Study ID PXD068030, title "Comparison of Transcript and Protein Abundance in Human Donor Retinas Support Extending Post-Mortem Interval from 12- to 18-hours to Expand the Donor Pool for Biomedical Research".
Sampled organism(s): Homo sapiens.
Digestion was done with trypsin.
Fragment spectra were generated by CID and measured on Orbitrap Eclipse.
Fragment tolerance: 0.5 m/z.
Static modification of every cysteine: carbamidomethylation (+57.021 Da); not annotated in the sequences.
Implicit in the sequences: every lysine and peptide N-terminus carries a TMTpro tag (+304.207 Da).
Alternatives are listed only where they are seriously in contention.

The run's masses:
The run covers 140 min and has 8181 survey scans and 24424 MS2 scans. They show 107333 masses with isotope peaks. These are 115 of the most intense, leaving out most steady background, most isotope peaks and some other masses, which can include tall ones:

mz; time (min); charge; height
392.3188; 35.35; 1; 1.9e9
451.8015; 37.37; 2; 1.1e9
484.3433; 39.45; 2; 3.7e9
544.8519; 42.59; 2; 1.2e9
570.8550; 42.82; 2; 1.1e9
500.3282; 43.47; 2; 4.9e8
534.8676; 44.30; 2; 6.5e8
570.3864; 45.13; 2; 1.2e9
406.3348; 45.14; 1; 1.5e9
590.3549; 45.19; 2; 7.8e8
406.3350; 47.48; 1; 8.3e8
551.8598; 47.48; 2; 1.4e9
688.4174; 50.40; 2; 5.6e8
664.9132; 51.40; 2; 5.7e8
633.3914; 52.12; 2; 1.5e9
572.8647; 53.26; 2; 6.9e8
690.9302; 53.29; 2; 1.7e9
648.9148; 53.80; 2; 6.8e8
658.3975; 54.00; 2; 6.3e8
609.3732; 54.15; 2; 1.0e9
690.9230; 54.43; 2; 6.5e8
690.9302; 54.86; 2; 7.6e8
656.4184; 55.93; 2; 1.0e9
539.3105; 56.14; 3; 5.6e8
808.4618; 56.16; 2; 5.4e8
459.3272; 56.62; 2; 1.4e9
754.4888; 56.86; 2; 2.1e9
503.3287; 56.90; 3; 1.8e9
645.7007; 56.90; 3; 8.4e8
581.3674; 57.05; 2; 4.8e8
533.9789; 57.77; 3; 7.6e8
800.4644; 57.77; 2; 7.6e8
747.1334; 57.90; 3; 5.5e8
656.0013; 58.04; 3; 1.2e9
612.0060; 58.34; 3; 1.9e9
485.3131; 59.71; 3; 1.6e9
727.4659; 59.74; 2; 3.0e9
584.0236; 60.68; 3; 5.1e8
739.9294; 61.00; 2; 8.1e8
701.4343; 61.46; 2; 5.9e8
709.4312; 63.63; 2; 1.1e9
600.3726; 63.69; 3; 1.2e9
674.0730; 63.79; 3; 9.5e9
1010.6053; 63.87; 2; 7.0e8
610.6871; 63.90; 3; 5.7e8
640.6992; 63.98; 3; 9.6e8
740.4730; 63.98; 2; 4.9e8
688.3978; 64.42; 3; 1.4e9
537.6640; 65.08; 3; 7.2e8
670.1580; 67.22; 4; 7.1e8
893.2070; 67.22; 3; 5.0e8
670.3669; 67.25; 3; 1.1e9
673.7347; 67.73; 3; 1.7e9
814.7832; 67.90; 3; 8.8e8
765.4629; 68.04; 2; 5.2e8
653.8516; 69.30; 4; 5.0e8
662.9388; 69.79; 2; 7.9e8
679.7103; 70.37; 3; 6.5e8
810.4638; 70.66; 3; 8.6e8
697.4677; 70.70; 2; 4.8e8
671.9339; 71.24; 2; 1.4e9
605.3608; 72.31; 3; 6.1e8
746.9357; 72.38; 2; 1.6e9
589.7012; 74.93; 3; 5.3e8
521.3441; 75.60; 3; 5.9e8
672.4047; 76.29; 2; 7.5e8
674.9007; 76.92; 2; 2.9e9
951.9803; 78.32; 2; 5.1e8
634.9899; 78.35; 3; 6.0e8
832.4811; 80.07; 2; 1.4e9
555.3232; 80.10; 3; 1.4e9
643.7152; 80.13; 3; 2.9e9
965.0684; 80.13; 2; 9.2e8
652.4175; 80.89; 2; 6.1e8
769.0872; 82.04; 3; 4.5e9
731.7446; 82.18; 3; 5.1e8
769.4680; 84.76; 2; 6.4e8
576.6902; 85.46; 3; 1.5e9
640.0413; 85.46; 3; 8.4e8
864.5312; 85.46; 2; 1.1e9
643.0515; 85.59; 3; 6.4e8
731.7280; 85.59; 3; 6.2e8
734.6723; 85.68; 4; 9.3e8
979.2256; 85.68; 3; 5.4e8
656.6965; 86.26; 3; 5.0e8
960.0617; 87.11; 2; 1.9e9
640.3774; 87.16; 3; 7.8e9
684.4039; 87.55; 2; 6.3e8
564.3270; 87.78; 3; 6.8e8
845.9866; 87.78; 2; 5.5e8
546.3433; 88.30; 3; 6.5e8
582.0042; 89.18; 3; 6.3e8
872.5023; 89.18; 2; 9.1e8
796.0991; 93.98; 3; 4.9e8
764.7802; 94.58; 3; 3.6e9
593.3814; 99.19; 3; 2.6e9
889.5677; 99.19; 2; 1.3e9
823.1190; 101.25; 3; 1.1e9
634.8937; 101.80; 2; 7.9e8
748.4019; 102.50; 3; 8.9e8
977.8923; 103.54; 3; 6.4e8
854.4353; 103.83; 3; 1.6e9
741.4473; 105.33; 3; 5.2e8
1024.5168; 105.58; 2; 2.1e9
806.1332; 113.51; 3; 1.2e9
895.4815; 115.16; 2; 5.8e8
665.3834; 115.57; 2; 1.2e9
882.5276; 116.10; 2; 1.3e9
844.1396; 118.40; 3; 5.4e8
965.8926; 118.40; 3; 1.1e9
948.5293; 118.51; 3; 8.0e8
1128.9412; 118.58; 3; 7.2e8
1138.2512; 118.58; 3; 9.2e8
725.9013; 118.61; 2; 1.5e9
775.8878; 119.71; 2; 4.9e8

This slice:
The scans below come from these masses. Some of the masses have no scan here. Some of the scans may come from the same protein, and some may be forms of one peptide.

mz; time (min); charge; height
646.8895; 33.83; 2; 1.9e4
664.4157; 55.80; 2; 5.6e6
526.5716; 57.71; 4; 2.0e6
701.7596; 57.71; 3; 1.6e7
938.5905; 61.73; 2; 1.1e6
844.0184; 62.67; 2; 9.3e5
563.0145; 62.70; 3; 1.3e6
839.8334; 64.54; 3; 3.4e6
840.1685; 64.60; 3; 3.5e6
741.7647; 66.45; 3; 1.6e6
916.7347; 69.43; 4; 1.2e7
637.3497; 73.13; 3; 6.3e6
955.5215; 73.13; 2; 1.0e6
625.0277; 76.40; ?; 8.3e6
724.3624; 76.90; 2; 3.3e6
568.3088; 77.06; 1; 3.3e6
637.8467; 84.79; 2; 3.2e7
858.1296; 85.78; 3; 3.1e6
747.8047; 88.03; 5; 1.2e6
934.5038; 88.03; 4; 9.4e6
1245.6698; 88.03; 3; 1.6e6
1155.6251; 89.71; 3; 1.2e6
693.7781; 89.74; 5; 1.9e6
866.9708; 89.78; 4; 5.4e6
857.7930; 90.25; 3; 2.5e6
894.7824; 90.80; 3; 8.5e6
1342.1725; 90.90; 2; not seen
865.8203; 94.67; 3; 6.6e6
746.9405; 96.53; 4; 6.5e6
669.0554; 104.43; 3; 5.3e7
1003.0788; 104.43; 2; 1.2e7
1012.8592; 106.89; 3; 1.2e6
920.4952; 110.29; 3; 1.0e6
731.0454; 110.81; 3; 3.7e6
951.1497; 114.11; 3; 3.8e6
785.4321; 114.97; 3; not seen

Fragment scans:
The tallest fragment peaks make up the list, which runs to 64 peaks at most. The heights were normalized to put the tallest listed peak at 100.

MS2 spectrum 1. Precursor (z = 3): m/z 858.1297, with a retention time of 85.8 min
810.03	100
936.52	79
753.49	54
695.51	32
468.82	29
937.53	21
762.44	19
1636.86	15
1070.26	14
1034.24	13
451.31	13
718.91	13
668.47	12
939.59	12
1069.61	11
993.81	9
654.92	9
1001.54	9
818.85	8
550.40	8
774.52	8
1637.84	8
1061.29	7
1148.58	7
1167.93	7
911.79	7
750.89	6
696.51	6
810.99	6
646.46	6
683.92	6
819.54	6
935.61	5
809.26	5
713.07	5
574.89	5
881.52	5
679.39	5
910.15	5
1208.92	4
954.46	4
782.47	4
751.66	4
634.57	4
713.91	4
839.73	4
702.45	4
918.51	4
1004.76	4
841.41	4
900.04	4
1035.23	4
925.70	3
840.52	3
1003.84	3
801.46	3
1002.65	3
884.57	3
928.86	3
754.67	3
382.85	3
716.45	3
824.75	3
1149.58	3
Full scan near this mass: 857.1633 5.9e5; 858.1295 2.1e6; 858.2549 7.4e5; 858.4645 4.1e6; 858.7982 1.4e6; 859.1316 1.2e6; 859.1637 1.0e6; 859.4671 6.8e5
Interpretation: ASPVNDIFCQSLPGSPFK
Confidence: probable
Peak identities:
451.31,y1
468.82,y6²⁺
654.92,b9²⁺
695.51,y3
696.51,y3+i
713.07,y10²⁺
718.91,b10²⁺
753.49,b11-H2O²⁺
762.44,b11²⁺
782.47,y4
810.03,b12-H2O²⁺
818.85,b12²⁺
918.51,y6-H2O
936.52,y6
937.53,y6+i
939.59,b15²⁺
1001.54,b7
1002.65,b7+i
1148.58,b8
1149.58,b8+i
1636.86,b12
1637.84,b12+i

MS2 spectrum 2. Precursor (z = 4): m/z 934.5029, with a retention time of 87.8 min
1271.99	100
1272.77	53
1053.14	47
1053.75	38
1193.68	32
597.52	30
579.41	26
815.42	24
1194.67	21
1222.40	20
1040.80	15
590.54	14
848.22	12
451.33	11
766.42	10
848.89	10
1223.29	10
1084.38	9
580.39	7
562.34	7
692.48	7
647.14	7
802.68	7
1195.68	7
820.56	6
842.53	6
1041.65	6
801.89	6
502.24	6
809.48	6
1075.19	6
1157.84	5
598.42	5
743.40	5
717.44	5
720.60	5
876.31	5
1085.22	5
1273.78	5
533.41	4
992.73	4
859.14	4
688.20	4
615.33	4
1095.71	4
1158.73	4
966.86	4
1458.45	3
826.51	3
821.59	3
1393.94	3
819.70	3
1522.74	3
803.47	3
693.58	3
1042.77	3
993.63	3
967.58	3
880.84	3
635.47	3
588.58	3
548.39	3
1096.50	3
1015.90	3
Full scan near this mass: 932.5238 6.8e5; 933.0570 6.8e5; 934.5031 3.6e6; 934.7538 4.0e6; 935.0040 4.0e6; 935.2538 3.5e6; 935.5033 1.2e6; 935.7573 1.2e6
Interpretation: KNTLNPYYNESFSFEVPFEQIQK
Confidence: confident
Peak identities:
451.33,y1
533.41,b4²⁺
562.34,y2-NH3
579.41,y2
580.39,y2+i
590.54,b5²⁺
597.52,y7²⁺
692.48,y3
693.58,y3+i
820.56,y4
821.59,y4+i
859.14,b9²⁺
1040.80,b12²⁺
1084.38,b13²⁺
1157.84,b14²⁺
1193.68,y7
1194.67,y7+i
1222.40,b15²⁺
1271.99,b16²⁺
1393.94,b18²⁺
1458.45,b19²⁺

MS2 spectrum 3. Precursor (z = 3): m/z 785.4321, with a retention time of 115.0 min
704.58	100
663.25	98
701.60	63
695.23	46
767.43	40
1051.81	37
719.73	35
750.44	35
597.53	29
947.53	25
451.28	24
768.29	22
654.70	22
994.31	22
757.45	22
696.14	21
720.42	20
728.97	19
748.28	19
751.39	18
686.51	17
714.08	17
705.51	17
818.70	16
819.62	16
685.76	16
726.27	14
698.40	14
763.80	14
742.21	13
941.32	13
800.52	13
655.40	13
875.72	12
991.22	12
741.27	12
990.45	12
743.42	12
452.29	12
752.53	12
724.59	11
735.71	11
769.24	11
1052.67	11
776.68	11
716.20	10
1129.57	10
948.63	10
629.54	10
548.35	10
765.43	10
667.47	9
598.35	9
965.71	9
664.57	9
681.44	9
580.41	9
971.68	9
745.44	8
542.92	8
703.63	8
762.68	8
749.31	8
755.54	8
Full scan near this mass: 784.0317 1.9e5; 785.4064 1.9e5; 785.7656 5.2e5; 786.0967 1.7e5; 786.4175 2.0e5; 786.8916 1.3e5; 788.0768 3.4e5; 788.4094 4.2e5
Interpretation: LLDTAFDLDVFKN[Deamidated]FS
Confidence: unlikely
Peak identities:
597.53,b8²⁺
695.23,y9²⁺
704.58,b10²⁺
800.52,y4 or b5-H2O
947.53,y5
948.63,y5+i
994.31,b12²⁺
1051.81,b13²⁺

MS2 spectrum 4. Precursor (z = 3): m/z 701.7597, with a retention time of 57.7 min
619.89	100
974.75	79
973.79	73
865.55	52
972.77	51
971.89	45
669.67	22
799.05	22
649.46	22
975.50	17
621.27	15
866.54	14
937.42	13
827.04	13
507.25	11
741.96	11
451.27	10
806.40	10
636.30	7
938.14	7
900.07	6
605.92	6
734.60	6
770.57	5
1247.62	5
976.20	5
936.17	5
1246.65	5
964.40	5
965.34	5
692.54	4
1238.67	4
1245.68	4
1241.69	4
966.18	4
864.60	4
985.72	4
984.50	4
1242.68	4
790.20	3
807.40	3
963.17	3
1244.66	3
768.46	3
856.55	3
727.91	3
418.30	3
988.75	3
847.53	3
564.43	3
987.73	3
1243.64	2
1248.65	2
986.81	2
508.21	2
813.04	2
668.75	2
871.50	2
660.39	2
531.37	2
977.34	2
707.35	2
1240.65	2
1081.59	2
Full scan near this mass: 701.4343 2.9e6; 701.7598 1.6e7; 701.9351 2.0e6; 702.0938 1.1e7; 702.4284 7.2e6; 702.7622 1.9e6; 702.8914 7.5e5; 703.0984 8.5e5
Interpretation: SDEAVKPFGLK
Confidence: confident
Peak identities:
451.27,y1
507.25,b2
508.21,b2+i
564.43,y2
619.89,b6²⁺
621.27,y3
636.30,b3
649.46,y6²⁺
707.35,b4
734.60,y8²⁺
741.96,b8²⁺
768.46,y4
770.57,b9²⁺
799.05,y9²⁺
806.40,b5
807.40,b5+i
827.04,b10²⁺
856.55,y10²⁺
865.55,y5
866.54,y5+i
1238.67,b6

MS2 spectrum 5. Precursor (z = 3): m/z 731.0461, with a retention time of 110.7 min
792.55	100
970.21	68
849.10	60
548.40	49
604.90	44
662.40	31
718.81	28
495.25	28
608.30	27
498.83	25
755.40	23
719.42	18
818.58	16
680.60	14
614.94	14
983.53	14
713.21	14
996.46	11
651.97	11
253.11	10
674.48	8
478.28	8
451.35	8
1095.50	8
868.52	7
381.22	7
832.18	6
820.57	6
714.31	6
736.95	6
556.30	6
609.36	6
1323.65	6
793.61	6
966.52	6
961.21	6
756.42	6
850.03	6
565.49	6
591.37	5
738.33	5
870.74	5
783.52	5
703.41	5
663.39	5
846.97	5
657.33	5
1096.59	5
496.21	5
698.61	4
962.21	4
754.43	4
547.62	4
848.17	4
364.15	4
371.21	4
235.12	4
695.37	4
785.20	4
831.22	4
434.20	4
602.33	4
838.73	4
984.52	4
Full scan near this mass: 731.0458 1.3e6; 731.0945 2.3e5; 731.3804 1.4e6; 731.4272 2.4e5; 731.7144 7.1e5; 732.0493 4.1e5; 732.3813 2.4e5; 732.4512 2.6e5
Interpretation: MASCLEVLDLFLNQPH
Confidence: confident
Peak identities:
235.12,y2-H2O
253.11,y2
364.15,y3-NH3
381.22,y3
478.28,y4-NH3
495.25,y4
496.21,y4+i
498.83,b6²⁺
548.40,b7²⁺ or y9²⁺
591.37,y5-NH3
604.90,b8²⁺
608.30,y5
609.36,y5+i
662.40,b9²⁺
718.81,b10²⁺
738.33,y6-NH3
754.43,b4
755.40,y6
756.42,y6+i
783.52,b11-H2O²⁺
792.55,b11²⁺
849.10,b12²⁺
868.52,y7
970.21,b14²⁺
983.53,y8
984.52,y8+i
996.46,b6
1095.50,b7
1323.65,b9

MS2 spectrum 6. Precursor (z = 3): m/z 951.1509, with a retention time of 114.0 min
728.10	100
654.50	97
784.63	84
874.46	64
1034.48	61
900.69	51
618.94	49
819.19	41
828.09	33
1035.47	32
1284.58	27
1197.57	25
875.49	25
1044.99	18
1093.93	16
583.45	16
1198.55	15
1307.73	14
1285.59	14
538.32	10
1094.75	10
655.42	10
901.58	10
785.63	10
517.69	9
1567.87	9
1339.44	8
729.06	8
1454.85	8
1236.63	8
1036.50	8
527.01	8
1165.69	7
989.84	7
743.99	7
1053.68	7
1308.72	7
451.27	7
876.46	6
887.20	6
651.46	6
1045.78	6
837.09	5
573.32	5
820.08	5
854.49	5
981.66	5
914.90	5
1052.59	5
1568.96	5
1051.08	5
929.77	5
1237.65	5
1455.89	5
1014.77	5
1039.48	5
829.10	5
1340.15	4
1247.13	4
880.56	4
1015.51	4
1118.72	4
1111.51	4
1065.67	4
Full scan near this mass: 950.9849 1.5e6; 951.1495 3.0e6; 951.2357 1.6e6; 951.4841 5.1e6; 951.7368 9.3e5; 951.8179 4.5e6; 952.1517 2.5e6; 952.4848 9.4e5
Interpretation: GLFEETALAAFLSYCPGM[Oxidation]DVALR
Confidence: likely
Also possible: GLFEETALAAFLSYCP[Oxidation]GMDVALR [unlikely]
The site of the modification is ambiguous.
Peak identities (first sequence):
573.32,y5
583.45,b8²⁺
618.94,b9²⁺
654.50,b10²⁺
728.10,b11²⁺
784.63,b12²⁺
819.19,b13-H2O²⁺
828.09,b13²⁺
874.46,y8
875.49,y8+i
880.56,b5
900.69,y16²⁺
981.66,b6
1034.48,y9
1035.47,y9+i
1051.08,y19²⁺
1052.59,b7
1165.69,b8
1197.57,y10
1198.55,y10+i
1247.13,b20²⁺
1284.58,y11
1285.59,y11+i
1307.73,b10
1308.72,b10+i
1339.44,b22²⁺
1454.85,b11
1455.89,b11+i
1567.87,b12
1568.96,b12+i

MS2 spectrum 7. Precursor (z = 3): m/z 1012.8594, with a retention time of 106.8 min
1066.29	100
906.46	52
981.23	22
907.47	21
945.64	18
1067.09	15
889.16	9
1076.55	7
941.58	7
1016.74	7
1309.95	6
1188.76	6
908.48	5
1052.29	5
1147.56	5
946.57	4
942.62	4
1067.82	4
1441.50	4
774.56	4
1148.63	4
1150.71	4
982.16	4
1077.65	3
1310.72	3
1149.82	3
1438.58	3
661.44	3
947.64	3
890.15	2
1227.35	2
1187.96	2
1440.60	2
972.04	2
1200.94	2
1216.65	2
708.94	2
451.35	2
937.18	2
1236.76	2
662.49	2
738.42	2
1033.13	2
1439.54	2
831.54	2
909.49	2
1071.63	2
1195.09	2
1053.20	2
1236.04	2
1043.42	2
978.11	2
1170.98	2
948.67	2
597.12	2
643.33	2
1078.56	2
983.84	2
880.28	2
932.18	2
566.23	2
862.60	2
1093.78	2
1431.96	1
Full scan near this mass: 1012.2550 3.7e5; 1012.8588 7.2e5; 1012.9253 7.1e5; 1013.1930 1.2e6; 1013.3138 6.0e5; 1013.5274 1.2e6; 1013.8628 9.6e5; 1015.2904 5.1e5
Interpretation: HSQDLAFLSMLNDIAAVPATAM[Oxidation]PFR
Confidence: confident
Peak identities:
774.56,b11²⁺
889.16,b13²⁺
906.46,y8
907.47,y8+i
945.64,b14²⁺
972.04,b15-H2O²⁺
981.23,b15²⁺
1016.74,b16²⁺
1066.29,b17²⁺
1147.56,y11
1148.63,y11+i
1200.94,b20²⁺
1216.65,b8
1309.95,b22²⁺

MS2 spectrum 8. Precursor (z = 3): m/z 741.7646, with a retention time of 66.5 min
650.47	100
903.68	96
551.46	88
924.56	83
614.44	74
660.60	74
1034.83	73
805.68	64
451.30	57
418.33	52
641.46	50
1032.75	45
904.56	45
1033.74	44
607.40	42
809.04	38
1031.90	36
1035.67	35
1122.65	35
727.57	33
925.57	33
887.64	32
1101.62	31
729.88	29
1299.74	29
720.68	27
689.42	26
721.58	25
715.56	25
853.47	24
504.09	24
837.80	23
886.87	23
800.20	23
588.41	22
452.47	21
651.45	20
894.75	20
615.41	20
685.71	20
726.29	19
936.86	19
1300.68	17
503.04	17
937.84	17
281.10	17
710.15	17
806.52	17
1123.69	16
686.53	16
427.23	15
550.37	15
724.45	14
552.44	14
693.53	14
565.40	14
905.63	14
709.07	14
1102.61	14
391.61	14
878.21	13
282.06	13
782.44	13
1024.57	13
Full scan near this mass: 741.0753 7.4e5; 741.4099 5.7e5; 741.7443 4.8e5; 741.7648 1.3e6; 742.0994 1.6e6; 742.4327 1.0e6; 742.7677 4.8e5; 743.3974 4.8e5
Interpretation: LPVPAAAPTPWETHK
Confidence: confident
Peak identities:
418.33,b1
451.30,y1
452.47,y1+i
551.46,y6²⁺
588.41,y2
614.44,b3
615.41,b3+i
650.47,y8²⁺
689.42,y3
693.53,b4-H2O
782.44,b5
805.68,y12²⁺
853.47,b6
878.21,b14-H2O²⁺
886.87,b14²⁺
903.68,y14²⁺
924.56,b7
925.57,b7+i
1101.62,y6
1102.61,y6+i
1122.65,b9
1123.69,b9+i
1299.74,y8
1300.68,y8+i

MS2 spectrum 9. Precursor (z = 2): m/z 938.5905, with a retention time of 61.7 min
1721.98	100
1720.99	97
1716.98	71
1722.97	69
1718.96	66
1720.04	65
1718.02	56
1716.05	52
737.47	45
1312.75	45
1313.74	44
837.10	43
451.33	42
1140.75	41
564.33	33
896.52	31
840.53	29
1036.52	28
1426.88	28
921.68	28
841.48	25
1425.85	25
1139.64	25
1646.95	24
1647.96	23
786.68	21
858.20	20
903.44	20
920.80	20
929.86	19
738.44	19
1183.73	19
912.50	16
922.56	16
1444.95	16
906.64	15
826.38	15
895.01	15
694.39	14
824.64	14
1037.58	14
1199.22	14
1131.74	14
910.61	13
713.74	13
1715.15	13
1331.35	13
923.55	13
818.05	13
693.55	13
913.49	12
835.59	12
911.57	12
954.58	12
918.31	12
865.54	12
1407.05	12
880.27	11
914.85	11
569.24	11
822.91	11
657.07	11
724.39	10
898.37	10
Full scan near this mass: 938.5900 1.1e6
Interpretation: KGEIFELK
Confidence: likely
Peak identities:
451.33,y1
564.33,y2
657.07,b6²⁺
693.55,y3
737.47,b1
738.44,b1+i
840.53,y4
906.64,b3-NH3
923.55,b3
929.86,p-H2O²⁺
1036.52,b4
1037.58,b4+i
1139.64,y7
1183.73,b5
1312.75,b6
1313.74,b6+i
1425.85,b7

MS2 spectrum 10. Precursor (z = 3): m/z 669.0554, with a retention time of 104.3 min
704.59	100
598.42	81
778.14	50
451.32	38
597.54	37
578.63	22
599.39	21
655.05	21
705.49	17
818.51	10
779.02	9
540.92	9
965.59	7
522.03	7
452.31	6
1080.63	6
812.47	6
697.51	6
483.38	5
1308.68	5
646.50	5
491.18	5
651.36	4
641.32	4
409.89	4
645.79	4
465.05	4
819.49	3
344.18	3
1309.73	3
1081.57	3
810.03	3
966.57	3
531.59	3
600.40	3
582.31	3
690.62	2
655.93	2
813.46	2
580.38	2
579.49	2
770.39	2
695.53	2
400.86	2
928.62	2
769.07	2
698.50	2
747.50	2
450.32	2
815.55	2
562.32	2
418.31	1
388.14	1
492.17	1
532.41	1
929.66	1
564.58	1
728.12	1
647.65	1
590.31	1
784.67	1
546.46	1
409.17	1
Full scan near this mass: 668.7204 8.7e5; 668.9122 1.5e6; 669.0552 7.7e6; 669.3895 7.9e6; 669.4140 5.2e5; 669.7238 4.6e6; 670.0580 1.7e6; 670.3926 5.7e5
Interpretation: LLDTAFDLDVFK
Confidence: confident
Peak identities:
451.32,y1
452.31,y1+i
483.38,b6²⁺
540.92,b7²⁺
580.38,y2-H2O
597.54,b8²⁺
598.42,y2
599.39,y2+i
646.50,b3
647.65,b3+i
655.05,b9²⁺
697.51,y3
698.50,y3+i
704.59,b10²⁺
747.50,b4
778.14,b11²⁺
812.47,y4
813.46,y4+i
818.51,b5
819.49,b5+i
965.59,b6
966.57,b6+i
1080.63,b7
1081.57,b7+i
1308.68,b9
1309.73,b9+i

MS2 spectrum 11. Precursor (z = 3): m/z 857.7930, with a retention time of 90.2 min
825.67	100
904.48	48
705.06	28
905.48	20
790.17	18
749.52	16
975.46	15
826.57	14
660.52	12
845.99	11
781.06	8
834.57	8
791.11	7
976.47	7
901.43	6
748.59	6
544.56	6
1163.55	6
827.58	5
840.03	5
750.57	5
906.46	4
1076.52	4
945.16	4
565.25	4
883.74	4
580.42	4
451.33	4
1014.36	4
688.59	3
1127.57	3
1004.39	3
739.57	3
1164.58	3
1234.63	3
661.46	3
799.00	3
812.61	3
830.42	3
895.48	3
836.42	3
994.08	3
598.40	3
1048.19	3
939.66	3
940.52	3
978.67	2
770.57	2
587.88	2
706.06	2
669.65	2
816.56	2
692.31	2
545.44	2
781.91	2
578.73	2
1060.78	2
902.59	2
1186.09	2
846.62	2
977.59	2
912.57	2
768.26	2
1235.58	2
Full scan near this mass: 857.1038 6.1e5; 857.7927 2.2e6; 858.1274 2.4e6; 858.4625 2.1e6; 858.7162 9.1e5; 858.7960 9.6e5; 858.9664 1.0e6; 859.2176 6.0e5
Interpretation: LFAIPQISYASTAPELSDSTR
Confidence: probable
Peak identities:
565.25,y5
705.06,b10²⁺
749.52,b4
750.57,b4+i
790.17,b12-H2O²⁺
799.00,b12²⁺
825.67,b13-H2O²⁺
846.62,b5
904.48,y8
905.48,y8+i
975.46,y9
976.47,y9+i
1076.52,y10
1163.55,y11
1164.58,y11+i
1234.63,y12
1235.58,y12+i

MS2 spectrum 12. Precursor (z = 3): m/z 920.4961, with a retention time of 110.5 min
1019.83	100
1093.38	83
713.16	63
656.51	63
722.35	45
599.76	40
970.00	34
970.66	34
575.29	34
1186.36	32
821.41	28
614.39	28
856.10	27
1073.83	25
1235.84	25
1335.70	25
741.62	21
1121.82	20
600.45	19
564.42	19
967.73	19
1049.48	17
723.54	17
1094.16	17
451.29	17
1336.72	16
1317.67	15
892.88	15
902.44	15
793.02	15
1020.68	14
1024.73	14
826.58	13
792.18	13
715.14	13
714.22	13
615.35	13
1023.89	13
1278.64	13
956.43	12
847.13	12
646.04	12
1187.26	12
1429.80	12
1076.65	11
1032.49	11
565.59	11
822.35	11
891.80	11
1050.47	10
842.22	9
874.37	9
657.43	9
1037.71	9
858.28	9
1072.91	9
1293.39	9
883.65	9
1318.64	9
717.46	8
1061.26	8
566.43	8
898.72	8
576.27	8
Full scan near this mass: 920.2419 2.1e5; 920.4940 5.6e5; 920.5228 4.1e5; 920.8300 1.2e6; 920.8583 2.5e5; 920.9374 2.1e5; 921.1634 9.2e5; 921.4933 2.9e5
Interpretation: GHMLADVVAIIGTQDIVFGEVDR
Confidence: confident
Peak identities:
564.42,b8²⁺
575.29,y5
576.27,y5+i
599.76,b9²⁺
656.51,b10²⁺
713.16,b11²⁺
722.35,y6
723.54,y6+i
741.62,b12²⁺
792.18,b13²⁺
821.41,y7
822.35,y7+i
847.13,b14-H2O²⁺
856.10,b14²⁺
970.00,b16²⁺
1019.83,b17²⁺
1032.49,y9-NH3
1049.48,y9
1050.47,y9+i
1093.38,b18²⁺
1121.82,b19²⁺
1186.36,b20²⁺
1235.84,b21²⁺
1278.64,y11
1293.39,b22²⁺
1317.67,y12-H2O
1318.64,y12-H2O+i
1335.70,y12
1336.72,y12+i

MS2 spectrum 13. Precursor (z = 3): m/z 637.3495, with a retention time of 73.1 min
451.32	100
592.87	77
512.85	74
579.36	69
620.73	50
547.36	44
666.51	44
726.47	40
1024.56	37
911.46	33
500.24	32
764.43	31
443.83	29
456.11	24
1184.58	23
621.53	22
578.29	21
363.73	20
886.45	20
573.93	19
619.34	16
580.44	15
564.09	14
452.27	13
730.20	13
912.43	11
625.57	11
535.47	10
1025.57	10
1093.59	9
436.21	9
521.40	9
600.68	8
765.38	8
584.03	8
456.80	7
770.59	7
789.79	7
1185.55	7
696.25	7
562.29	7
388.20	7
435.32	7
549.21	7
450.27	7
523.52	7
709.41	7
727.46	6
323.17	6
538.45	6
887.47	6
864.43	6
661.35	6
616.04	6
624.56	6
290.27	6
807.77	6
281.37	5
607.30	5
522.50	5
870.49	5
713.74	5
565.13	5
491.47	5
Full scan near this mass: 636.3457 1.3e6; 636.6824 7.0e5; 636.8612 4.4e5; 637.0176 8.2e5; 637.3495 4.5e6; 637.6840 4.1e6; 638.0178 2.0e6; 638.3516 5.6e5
Interpretation: TGDSVFLCFQK
Confidence: confident
Peak identities:
363.73,y3²⁺
435.32,a2
443.83,y4²⁺
451.32,y1
452.27,y1+i
456.11,b6²⁺
500.24,y5²⁺
512.85,b7²⁺
562.29,y2-NH3
573.93,y6²⁺
578.29,b3
579.36,y2
580.44,y2+i
592.87,b8²⁺
666.51,b9²⁺
709.41,y3-NH3
726.47,y3
727.46,y3+i
730.20,b10²⁺
764.43,b5
765.38,b5+i
886.45,y4
887.47,y4+i
911.46,b6
912.43,b6+i
1024.56,b7
1025.57,b7+i
1184.58,b8
1185.55,b8+i

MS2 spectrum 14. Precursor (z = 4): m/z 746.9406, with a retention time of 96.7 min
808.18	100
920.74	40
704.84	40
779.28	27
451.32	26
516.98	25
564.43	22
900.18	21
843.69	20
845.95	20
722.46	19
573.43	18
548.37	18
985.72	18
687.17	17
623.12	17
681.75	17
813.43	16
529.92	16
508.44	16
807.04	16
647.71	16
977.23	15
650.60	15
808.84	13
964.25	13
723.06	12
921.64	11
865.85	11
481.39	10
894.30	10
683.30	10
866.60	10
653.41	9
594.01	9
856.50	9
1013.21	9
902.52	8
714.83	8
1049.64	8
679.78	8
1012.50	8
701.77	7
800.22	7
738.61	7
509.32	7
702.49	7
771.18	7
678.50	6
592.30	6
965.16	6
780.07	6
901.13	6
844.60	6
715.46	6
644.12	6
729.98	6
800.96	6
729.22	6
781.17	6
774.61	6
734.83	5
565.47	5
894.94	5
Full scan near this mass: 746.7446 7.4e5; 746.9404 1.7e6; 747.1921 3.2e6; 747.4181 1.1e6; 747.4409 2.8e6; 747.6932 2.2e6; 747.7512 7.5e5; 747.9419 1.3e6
Interpretation: LQLN[Deamidated]GNLQLELAQVLAQERPK
Confidence: probable
Peak identities:
451.32,y1
516.98,y6²⁺
548.37,y2
573.43,y7²⁺
623.12,y8²⁺
704.84,y3
714.83,b10²⁺
722.46,y10²⁺
774.61,b4
779.28,y11²⁺
807.04,b12²⁺
808.18,y19-H2O³⁺ or y19-NH3³⁺
813.43,b5-H2O
843.69,y12²⁺
900.18,y13²⁺
920.74,b14²⁺
964.25,y14²⁺
977.23,b15²⁺

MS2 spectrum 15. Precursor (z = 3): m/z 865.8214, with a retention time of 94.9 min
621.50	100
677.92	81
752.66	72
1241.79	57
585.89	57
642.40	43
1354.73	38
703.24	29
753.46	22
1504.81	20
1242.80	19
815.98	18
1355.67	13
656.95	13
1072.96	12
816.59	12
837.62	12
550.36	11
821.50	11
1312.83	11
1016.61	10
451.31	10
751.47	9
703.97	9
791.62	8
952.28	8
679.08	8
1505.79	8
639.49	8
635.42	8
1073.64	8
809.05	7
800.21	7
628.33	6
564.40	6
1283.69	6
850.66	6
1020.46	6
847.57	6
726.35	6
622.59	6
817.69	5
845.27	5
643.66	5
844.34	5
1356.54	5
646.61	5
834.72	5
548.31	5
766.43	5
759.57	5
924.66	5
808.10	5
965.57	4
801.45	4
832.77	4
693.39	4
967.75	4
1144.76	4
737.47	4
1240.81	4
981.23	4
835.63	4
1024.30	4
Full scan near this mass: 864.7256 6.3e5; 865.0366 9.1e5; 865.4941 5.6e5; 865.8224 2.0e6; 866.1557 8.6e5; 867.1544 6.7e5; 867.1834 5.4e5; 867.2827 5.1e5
Interpretation: HSYFMEAIAPPLLQELK
Confidence: confident
Peak identities:
451.31,y1
550.36,b6²⁺
564.40,y2
585.89,b7²⁺
621.50,y8²⁺
642.40,b8²⁺
656.95,y9²⁺
677.92,b9²⁺
693.39,y3
726.35,b10²⁺
821.50,y4
952.28,b14²⁺
1016.61,b15²⁺
1072.96,b16²⁺
1144.76,y7
1241.79,y8
1242.80,y8+i
1283.69,b8
1312.83,y9
1354.73,b9
1355.67,b9+i

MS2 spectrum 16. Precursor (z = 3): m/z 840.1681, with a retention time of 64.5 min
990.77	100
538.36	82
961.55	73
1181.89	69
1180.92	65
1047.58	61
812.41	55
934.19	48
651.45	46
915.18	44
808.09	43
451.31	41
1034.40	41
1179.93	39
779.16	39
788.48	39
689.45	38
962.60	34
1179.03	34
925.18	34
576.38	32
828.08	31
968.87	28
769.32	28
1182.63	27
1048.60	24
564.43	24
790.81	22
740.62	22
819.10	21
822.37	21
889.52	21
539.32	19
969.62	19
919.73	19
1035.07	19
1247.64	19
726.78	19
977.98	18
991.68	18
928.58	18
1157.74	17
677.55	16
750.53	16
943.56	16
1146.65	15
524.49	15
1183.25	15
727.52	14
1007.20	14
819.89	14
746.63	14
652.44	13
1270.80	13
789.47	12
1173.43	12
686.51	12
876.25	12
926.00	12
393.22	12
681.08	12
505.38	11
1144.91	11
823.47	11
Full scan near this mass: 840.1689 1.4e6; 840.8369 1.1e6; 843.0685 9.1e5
Interpretation: SIAIGSQPVLTVGTTHISK via the M+1 peak
Confidence: confident
Peak identities:
451.31,y1
505.38,b2
524.49,y7²⁺
538.36,y2
539.32,y2+i
576.38,b3
651.45,y3
652.44,y3+i
677.55,b11-H2O²⁺
681.08,y10²⁺
686.51,b11²⁺
689.45,b4
779.16,y12²⁺
788.48,y4
789.47,y4+i
889.52,y5
915.18,y15²⁺
925.18,b16-H2O²⁺
934.19,b16²⁺
943.56,b7-H2O
961.55,b7
962.60,b7+i
990.77,b17²⁺
1007.20,y17²⁺
1034.40,b18²⁺
1047.58,y7
1048.60,y7+i
1146.65,y8
1157.74,b9
1247.64,y9
1270.80,b10

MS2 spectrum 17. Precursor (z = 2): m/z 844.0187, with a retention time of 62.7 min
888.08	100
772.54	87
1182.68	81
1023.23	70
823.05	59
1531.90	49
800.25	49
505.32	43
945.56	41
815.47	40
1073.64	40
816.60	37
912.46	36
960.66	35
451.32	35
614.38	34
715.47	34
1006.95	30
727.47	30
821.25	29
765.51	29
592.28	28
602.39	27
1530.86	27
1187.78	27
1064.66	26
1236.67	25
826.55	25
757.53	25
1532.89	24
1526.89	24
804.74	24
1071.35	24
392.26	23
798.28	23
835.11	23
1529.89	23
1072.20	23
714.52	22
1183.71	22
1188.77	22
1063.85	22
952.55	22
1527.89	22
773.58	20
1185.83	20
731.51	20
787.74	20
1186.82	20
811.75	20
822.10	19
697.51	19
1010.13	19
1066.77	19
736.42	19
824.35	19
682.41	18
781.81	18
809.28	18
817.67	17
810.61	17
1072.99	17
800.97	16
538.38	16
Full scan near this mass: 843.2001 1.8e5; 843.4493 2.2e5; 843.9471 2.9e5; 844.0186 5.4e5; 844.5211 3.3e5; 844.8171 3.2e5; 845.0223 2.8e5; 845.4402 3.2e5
Interpretation: SLPTTGVLYK
Confidence: confident
Peak identities:
392.26,b1
451.32,y1
505.32,b2
602.39,b3
614.38,y2
727.47,y3
826.55,y4
835.11,p-H2O²⁺
960.66,b7
1073.64,b8
1182.68,y8
1183.71,y8+i
1236.67,b9

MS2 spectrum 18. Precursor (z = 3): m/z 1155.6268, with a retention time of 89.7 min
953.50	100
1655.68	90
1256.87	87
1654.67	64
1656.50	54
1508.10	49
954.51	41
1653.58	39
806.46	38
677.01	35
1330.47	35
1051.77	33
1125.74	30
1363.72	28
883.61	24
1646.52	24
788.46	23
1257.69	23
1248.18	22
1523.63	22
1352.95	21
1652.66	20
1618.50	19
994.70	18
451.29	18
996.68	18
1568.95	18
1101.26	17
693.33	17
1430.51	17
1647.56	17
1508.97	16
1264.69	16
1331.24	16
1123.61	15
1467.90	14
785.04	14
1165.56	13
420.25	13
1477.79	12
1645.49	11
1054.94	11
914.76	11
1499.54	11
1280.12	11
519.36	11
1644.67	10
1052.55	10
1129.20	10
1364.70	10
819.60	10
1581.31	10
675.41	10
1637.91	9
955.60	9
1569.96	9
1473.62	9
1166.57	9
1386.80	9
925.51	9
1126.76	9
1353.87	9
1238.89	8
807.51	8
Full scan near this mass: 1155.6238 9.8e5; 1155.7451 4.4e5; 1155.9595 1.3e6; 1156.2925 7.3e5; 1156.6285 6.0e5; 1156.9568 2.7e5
Interpretation: DVSSLFPDVVNCMQTDNLELKK
Confidence: confident
Peak identities:
420.25,b1
451.29,y1
519.36,b2
675.41,b4-H2O
677.01,y6²⁺
693.33,b4
785.04,y8²⁺
788.46,b5-H2O
806.46,b5
807.51,b5+i
819.60,b12²⁺
883.61,y2
914.76,y10²⁺
953.50,b6
954.51,b6+i
994.70,y11²⁺
996.68,y3
1051.77,y12²⁺
1101.26,y13²⁺
1125.74,y4
1126.76,y4+i
1165.56,b8
1166.57,b8+i
1238.89,y5
1256.87,y16²⁺
1264.69,b9
1330.47,y17²⁺
1352.95,y6
1353.87,y6+i
1363.72,b10
1364.70,b10+i
1386.80,y18²⁺
1430.51,y19²⁺
1467.90,y7
1473.62,y20²⁺
1477.79,b11
1508.10,b21²⁺
1523.63,y21²⁺
1568.95,y8
1569.96,y8+i
1637.91,b12

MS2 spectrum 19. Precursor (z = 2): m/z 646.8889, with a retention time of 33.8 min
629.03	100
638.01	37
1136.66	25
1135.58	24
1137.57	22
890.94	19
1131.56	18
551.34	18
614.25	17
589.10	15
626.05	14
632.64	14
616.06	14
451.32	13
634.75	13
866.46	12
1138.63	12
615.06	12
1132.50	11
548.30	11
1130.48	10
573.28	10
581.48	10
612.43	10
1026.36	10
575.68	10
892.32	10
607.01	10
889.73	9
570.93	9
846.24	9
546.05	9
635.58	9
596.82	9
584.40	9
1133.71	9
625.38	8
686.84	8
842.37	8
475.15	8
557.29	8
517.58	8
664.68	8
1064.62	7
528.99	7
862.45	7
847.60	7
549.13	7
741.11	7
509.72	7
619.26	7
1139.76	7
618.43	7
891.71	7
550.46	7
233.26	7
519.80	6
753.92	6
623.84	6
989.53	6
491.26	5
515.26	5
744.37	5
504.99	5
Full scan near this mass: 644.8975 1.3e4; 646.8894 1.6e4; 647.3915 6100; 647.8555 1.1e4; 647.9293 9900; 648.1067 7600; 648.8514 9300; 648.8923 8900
Interpretation: unidentified

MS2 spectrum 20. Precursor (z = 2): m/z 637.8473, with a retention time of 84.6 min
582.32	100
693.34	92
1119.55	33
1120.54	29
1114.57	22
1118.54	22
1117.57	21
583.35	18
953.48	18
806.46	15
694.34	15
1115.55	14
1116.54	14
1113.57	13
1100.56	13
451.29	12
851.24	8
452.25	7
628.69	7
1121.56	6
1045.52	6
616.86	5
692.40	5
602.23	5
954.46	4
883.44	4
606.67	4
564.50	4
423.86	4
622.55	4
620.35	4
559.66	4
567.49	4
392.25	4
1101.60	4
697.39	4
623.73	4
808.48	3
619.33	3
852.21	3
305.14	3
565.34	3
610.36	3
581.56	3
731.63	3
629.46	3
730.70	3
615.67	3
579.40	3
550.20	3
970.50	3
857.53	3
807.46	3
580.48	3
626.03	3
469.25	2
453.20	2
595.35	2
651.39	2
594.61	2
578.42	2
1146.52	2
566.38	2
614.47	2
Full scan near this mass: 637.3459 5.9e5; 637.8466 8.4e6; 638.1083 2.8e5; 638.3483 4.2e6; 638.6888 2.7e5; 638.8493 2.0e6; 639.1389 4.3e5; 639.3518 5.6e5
Interpretation: SWDIFFR
Confidence: probable
Peak identities:
305.14,y2-NH3
392.25,b1
451.29,y3-H2O
469.25,y3
578.42,b2
582.32,y4
583.35,y4+i
693.34,b3
694.34,b3+i
697.39,y5
806.46,b4
807.46,b4+i
883.44,y6
953.48,b5
954.46,b5+i
1100.56,b6
1101.60,b6+i

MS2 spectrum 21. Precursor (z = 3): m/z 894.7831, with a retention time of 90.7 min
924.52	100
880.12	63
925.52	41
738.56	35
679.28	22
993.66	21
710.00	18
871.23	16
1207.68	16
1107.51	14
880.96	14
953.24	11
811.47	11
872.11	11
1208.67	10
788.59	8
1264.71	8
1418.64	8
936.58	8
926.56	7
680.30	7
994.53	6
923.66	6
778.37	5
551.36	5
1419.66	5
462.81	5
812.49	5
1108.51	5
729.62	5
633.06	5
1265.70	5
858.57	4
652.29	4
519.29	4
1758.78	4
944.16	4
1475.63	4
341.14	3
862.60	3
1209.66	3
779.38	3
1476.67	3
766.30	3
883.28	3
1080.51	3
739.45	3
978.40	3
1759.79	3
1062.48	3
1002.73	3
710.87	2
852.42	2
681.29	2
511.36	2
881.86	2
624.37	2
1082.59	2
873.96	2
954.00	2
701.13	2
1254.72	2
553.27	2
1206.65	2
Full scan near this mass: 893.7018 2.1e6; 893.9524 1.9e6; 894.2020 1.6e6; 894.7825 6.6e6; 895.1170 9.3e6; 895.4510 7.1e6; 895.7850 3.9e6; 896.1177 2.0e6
Interpretation: VFPYIPWGPDVNNTVCTNER
Confidence: confident
Peak identities:
519.29,y4
551.36,b2
652.29,y11-H2O²⁺
679.28,y5
680.30,y5+i
710.00,y12²⁺
738.56,y13²⁺
778.37,y6
788.59,b11²⁺
811.47,b4
812.49,b4+i
871.23,y15-H2O²⁺ or y15-NH3²⁺
880.12,y15²⁺
924.52,b5
925.52,b5+i
936.58,y16²⁺
944.16,b14-H2O²⁺
953.24,b14²⁺
993.66,a6 or b15-H2O²⁺
1002.73,b15²⁺
1082.59,b16²⁺
1107.51,y9
1108.51,y9+i
1206.65,y10
1207.68,b7
1208.67,b7+i
1264.71,b8
1265.70,b8+i
1418.64,y12
1419.66,y12+i
1475.63,y13
1758.78,y15
1759.79,y15+i

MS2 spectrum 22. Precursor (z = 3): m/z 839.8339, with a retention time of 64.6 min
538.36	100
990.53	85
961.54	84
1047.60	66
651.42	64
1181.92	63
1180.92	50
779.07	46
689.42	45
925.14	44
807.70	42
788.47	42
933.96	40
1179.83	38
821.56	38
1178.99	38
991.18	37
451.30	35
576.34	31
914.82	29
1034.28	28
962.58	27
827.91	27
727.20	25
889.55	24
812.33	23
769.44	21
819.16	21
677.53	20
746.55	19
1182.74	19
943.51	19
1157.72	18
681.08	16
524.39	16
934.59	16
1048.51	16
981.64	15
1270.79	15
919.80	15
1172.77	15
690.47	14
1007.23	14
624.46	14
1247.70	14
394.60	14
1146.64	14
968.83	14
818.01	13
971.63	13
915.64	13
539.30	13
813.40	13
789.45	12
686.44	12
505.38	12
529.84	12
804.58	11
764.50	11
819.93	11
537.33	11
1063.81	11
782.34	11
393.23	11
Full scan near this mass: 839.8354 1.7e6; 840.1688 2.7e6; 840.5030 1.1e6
Interpretation: SIAIGSQPVLTVGTTHISK
Confidence: confident
Peak identities:
451.30,y1
505.38,b2
524.39,y7²⁺
538.36,y2
539.30,y2+i
576.34,b3
624.46,y9²⁺
651.42,y3
677.53,b11-H2O²⁺
681.08,y10²⁺
686.44,b11²⁺
689.42,b4
690.47,b4+i
746.55,b5
764.50,b13²⁺
779.07,y12²⁺
788.47,y4
789.45,y4+i
889.55,y5
925.14,b16-H2O²⁺
933.96,b16²⁺
943.51,b7-H2O
961.54,b7
962.58,b7+i
971.63,y16²⁺
981.64,b17-H2O²⁺
990.53,y6
1007.23,y17²⁺
1034.28,b18²⁺
1047.60,y7
1048.51,y7+i
1063.81,y18²⁺
1146.64,y8
1157.72,b9
1247.70,y9
1270.79,b10

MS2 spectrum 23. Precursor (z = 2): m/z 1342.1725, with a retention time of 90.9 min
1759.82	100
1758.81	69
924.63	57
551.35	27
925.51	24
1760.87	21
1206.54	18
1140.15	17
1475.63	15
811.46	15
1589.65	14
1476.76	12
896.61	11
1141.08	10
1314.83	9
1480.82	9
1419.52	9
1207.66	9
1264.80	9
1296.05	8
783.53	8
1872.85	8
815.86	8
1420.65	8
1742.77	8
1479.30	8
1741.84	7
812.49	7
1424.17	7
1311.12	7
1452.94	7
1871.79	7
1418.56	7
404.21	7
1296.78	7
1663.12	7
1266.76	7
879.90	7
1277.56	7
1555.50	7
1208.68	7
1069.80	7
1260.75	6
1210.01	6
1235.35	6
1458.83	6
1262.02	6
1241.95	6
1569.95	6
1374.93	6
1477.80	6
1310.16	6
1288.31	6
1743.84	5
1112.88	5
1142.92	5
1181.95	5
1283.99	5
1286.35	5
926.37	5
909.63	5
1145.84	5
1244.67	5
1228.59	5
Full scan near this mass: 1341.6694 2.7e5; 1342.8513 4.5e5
Interpretation: VFPYIPWGPDVNNTVCTNER via the M+1 peak
Confidence: probable
Peak identities:
404.21,b1
551.35,b2
783.53,a4
811.46,b4
812.49,b4+i
879.90,y15²⁺
896.61,a5
924.63,b5
925.51,b5+i
1140.15,y19²⁺
1206.54,y10
1207.66,b7
1208.68,b7+i
1264.80,b8
1418.56,y12
1458.83,b10-H2O
1475.63,y13
1741.84,y15-NH3
1742.77,y15-NH3+i
1758.81,y15
1871.79,y16
1872.85,y16+i

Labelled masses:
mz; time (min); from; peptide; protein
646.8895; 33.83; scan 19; unassigned; -
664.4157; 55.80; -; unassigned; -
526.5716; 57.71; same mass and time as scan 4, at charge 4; SDEAVKPFGLK; FASN
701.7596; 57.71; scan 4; SDEAVKPFGLK; FASN
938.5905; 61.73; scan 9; KGEIFELK (uncertain); AP2B1 (or a close relative), if the peptide is right
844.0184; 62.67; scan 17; SLPTTGVLYK; ERLEC1
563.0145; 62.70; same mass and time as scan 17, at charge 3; SLPTTGVLYK; ERLEC1
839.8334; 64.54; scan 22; SIAIGSQPVLTVGTTHISK; ERLEC1
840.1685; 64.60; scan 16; SIAIGSQPVLTVGTTHISK via the M+1 peak; ERLEC1
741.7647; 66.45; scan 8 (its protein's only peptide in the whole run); LPVPAAAPTPWETHK; TBL3 (rests on one peptide)
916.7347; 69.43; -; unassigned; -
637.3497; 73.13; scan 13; TGDSVFLCFQK; RAB28
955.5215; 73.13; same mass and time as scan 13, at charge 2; TGDSVFLCFQK; RAB28
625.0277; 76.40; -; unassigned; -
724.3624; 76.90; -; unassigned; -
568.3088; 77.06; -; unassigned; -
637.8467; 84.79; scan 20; SWDIFFR; OGDH
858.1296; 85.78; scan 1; ASPVNDIFCQSLPGSPFK; ERLEC1
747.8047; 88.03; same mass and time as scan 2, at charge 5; KNTLNPYYNESFSFEVPFEQIQK; SYT1
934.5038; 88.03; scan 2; KNTLNPYYNESFSFEVPFEQIQK; SYT1
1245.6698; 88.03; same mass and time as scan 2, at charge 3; KNTLNPYYNESFSFEVPFEQIQK; SYT1
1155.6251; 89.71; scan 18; DVSSLFPDVVNCMQTDNLELKK; AP2B1
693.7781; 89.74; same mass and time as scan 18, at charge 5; DVSSLFPDVVNCMQTDNLELKK; AP2B1
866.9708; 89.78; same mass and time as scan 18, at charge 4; DVSSLFPDVVNCMQTDNLELKK; AP2B1
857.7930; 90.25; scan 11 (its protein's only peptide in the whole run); LFAIPQISYASTAPELSDSTR; GRM6 (rests on one peptide)
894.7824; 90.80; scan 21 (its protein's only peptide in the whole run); VFPYIPWGPDVNNTVCTNER; RHOT1 (rests on one peptide)
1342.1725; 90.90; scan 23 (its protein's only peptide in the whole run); VFPYIPWGPDVNNTVCTNER via the M+1 peak; RHOT1 (rests on one peptide)
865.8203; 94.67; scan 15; HSYFMEAIAPPLLQELK; FASN
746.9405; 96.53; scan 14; LQLN[Deamidated]GNLQLELAQVLAQERPK; FASN
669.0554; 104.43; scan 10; LLDTAFDLDVFK; OGDH
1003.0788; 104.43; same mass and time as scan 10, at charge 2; LLDTAFDLDVFK; OGDH
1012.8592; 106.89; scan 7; HSQDLAFLSMLNDIAAVPATAM[Oxidation]PFR; FASN
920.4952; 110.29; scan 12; GHMLADVVAIIGTQDIVFGEVDR; NDUFS2
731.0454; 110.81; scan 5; MASCLEVLDLFLNQPH; FASN
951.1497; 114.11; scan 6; GLFEETALAAFLSYCPGM[Oxidation]DVALR (site uncertain); ATP1A3
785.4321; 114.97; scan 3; LLDTAFDLDVFKN[Deamidated]FS (only a guess); OGDH, if the peptide is right

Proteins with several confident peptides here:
- Scans 1, 16, 17 and 22: 3 peptides of Endoplasmic reticulum lectin 1 (ERLEC1, Q96DZ1). These scans cover residues 53-62, 253-270 and 310-328 of its 483 residues.
- Scans 4, 5, 7, 14 and 15: 5 peptides of Fatty acid synthase (FASN, P49327). These scans cover residues 444-468, 523-533, 683-699, 1188-1208 and 2088-2103 of its 2511 residues.
- Scans 10 and 20: 2 peptides of 2-oxoglutarate dehydrogenase complex component E1 (OGDH, Q02218). These scans cover residues 75-81 and 1009-1020 of its 1023 residues. Scan 3 may belong here too.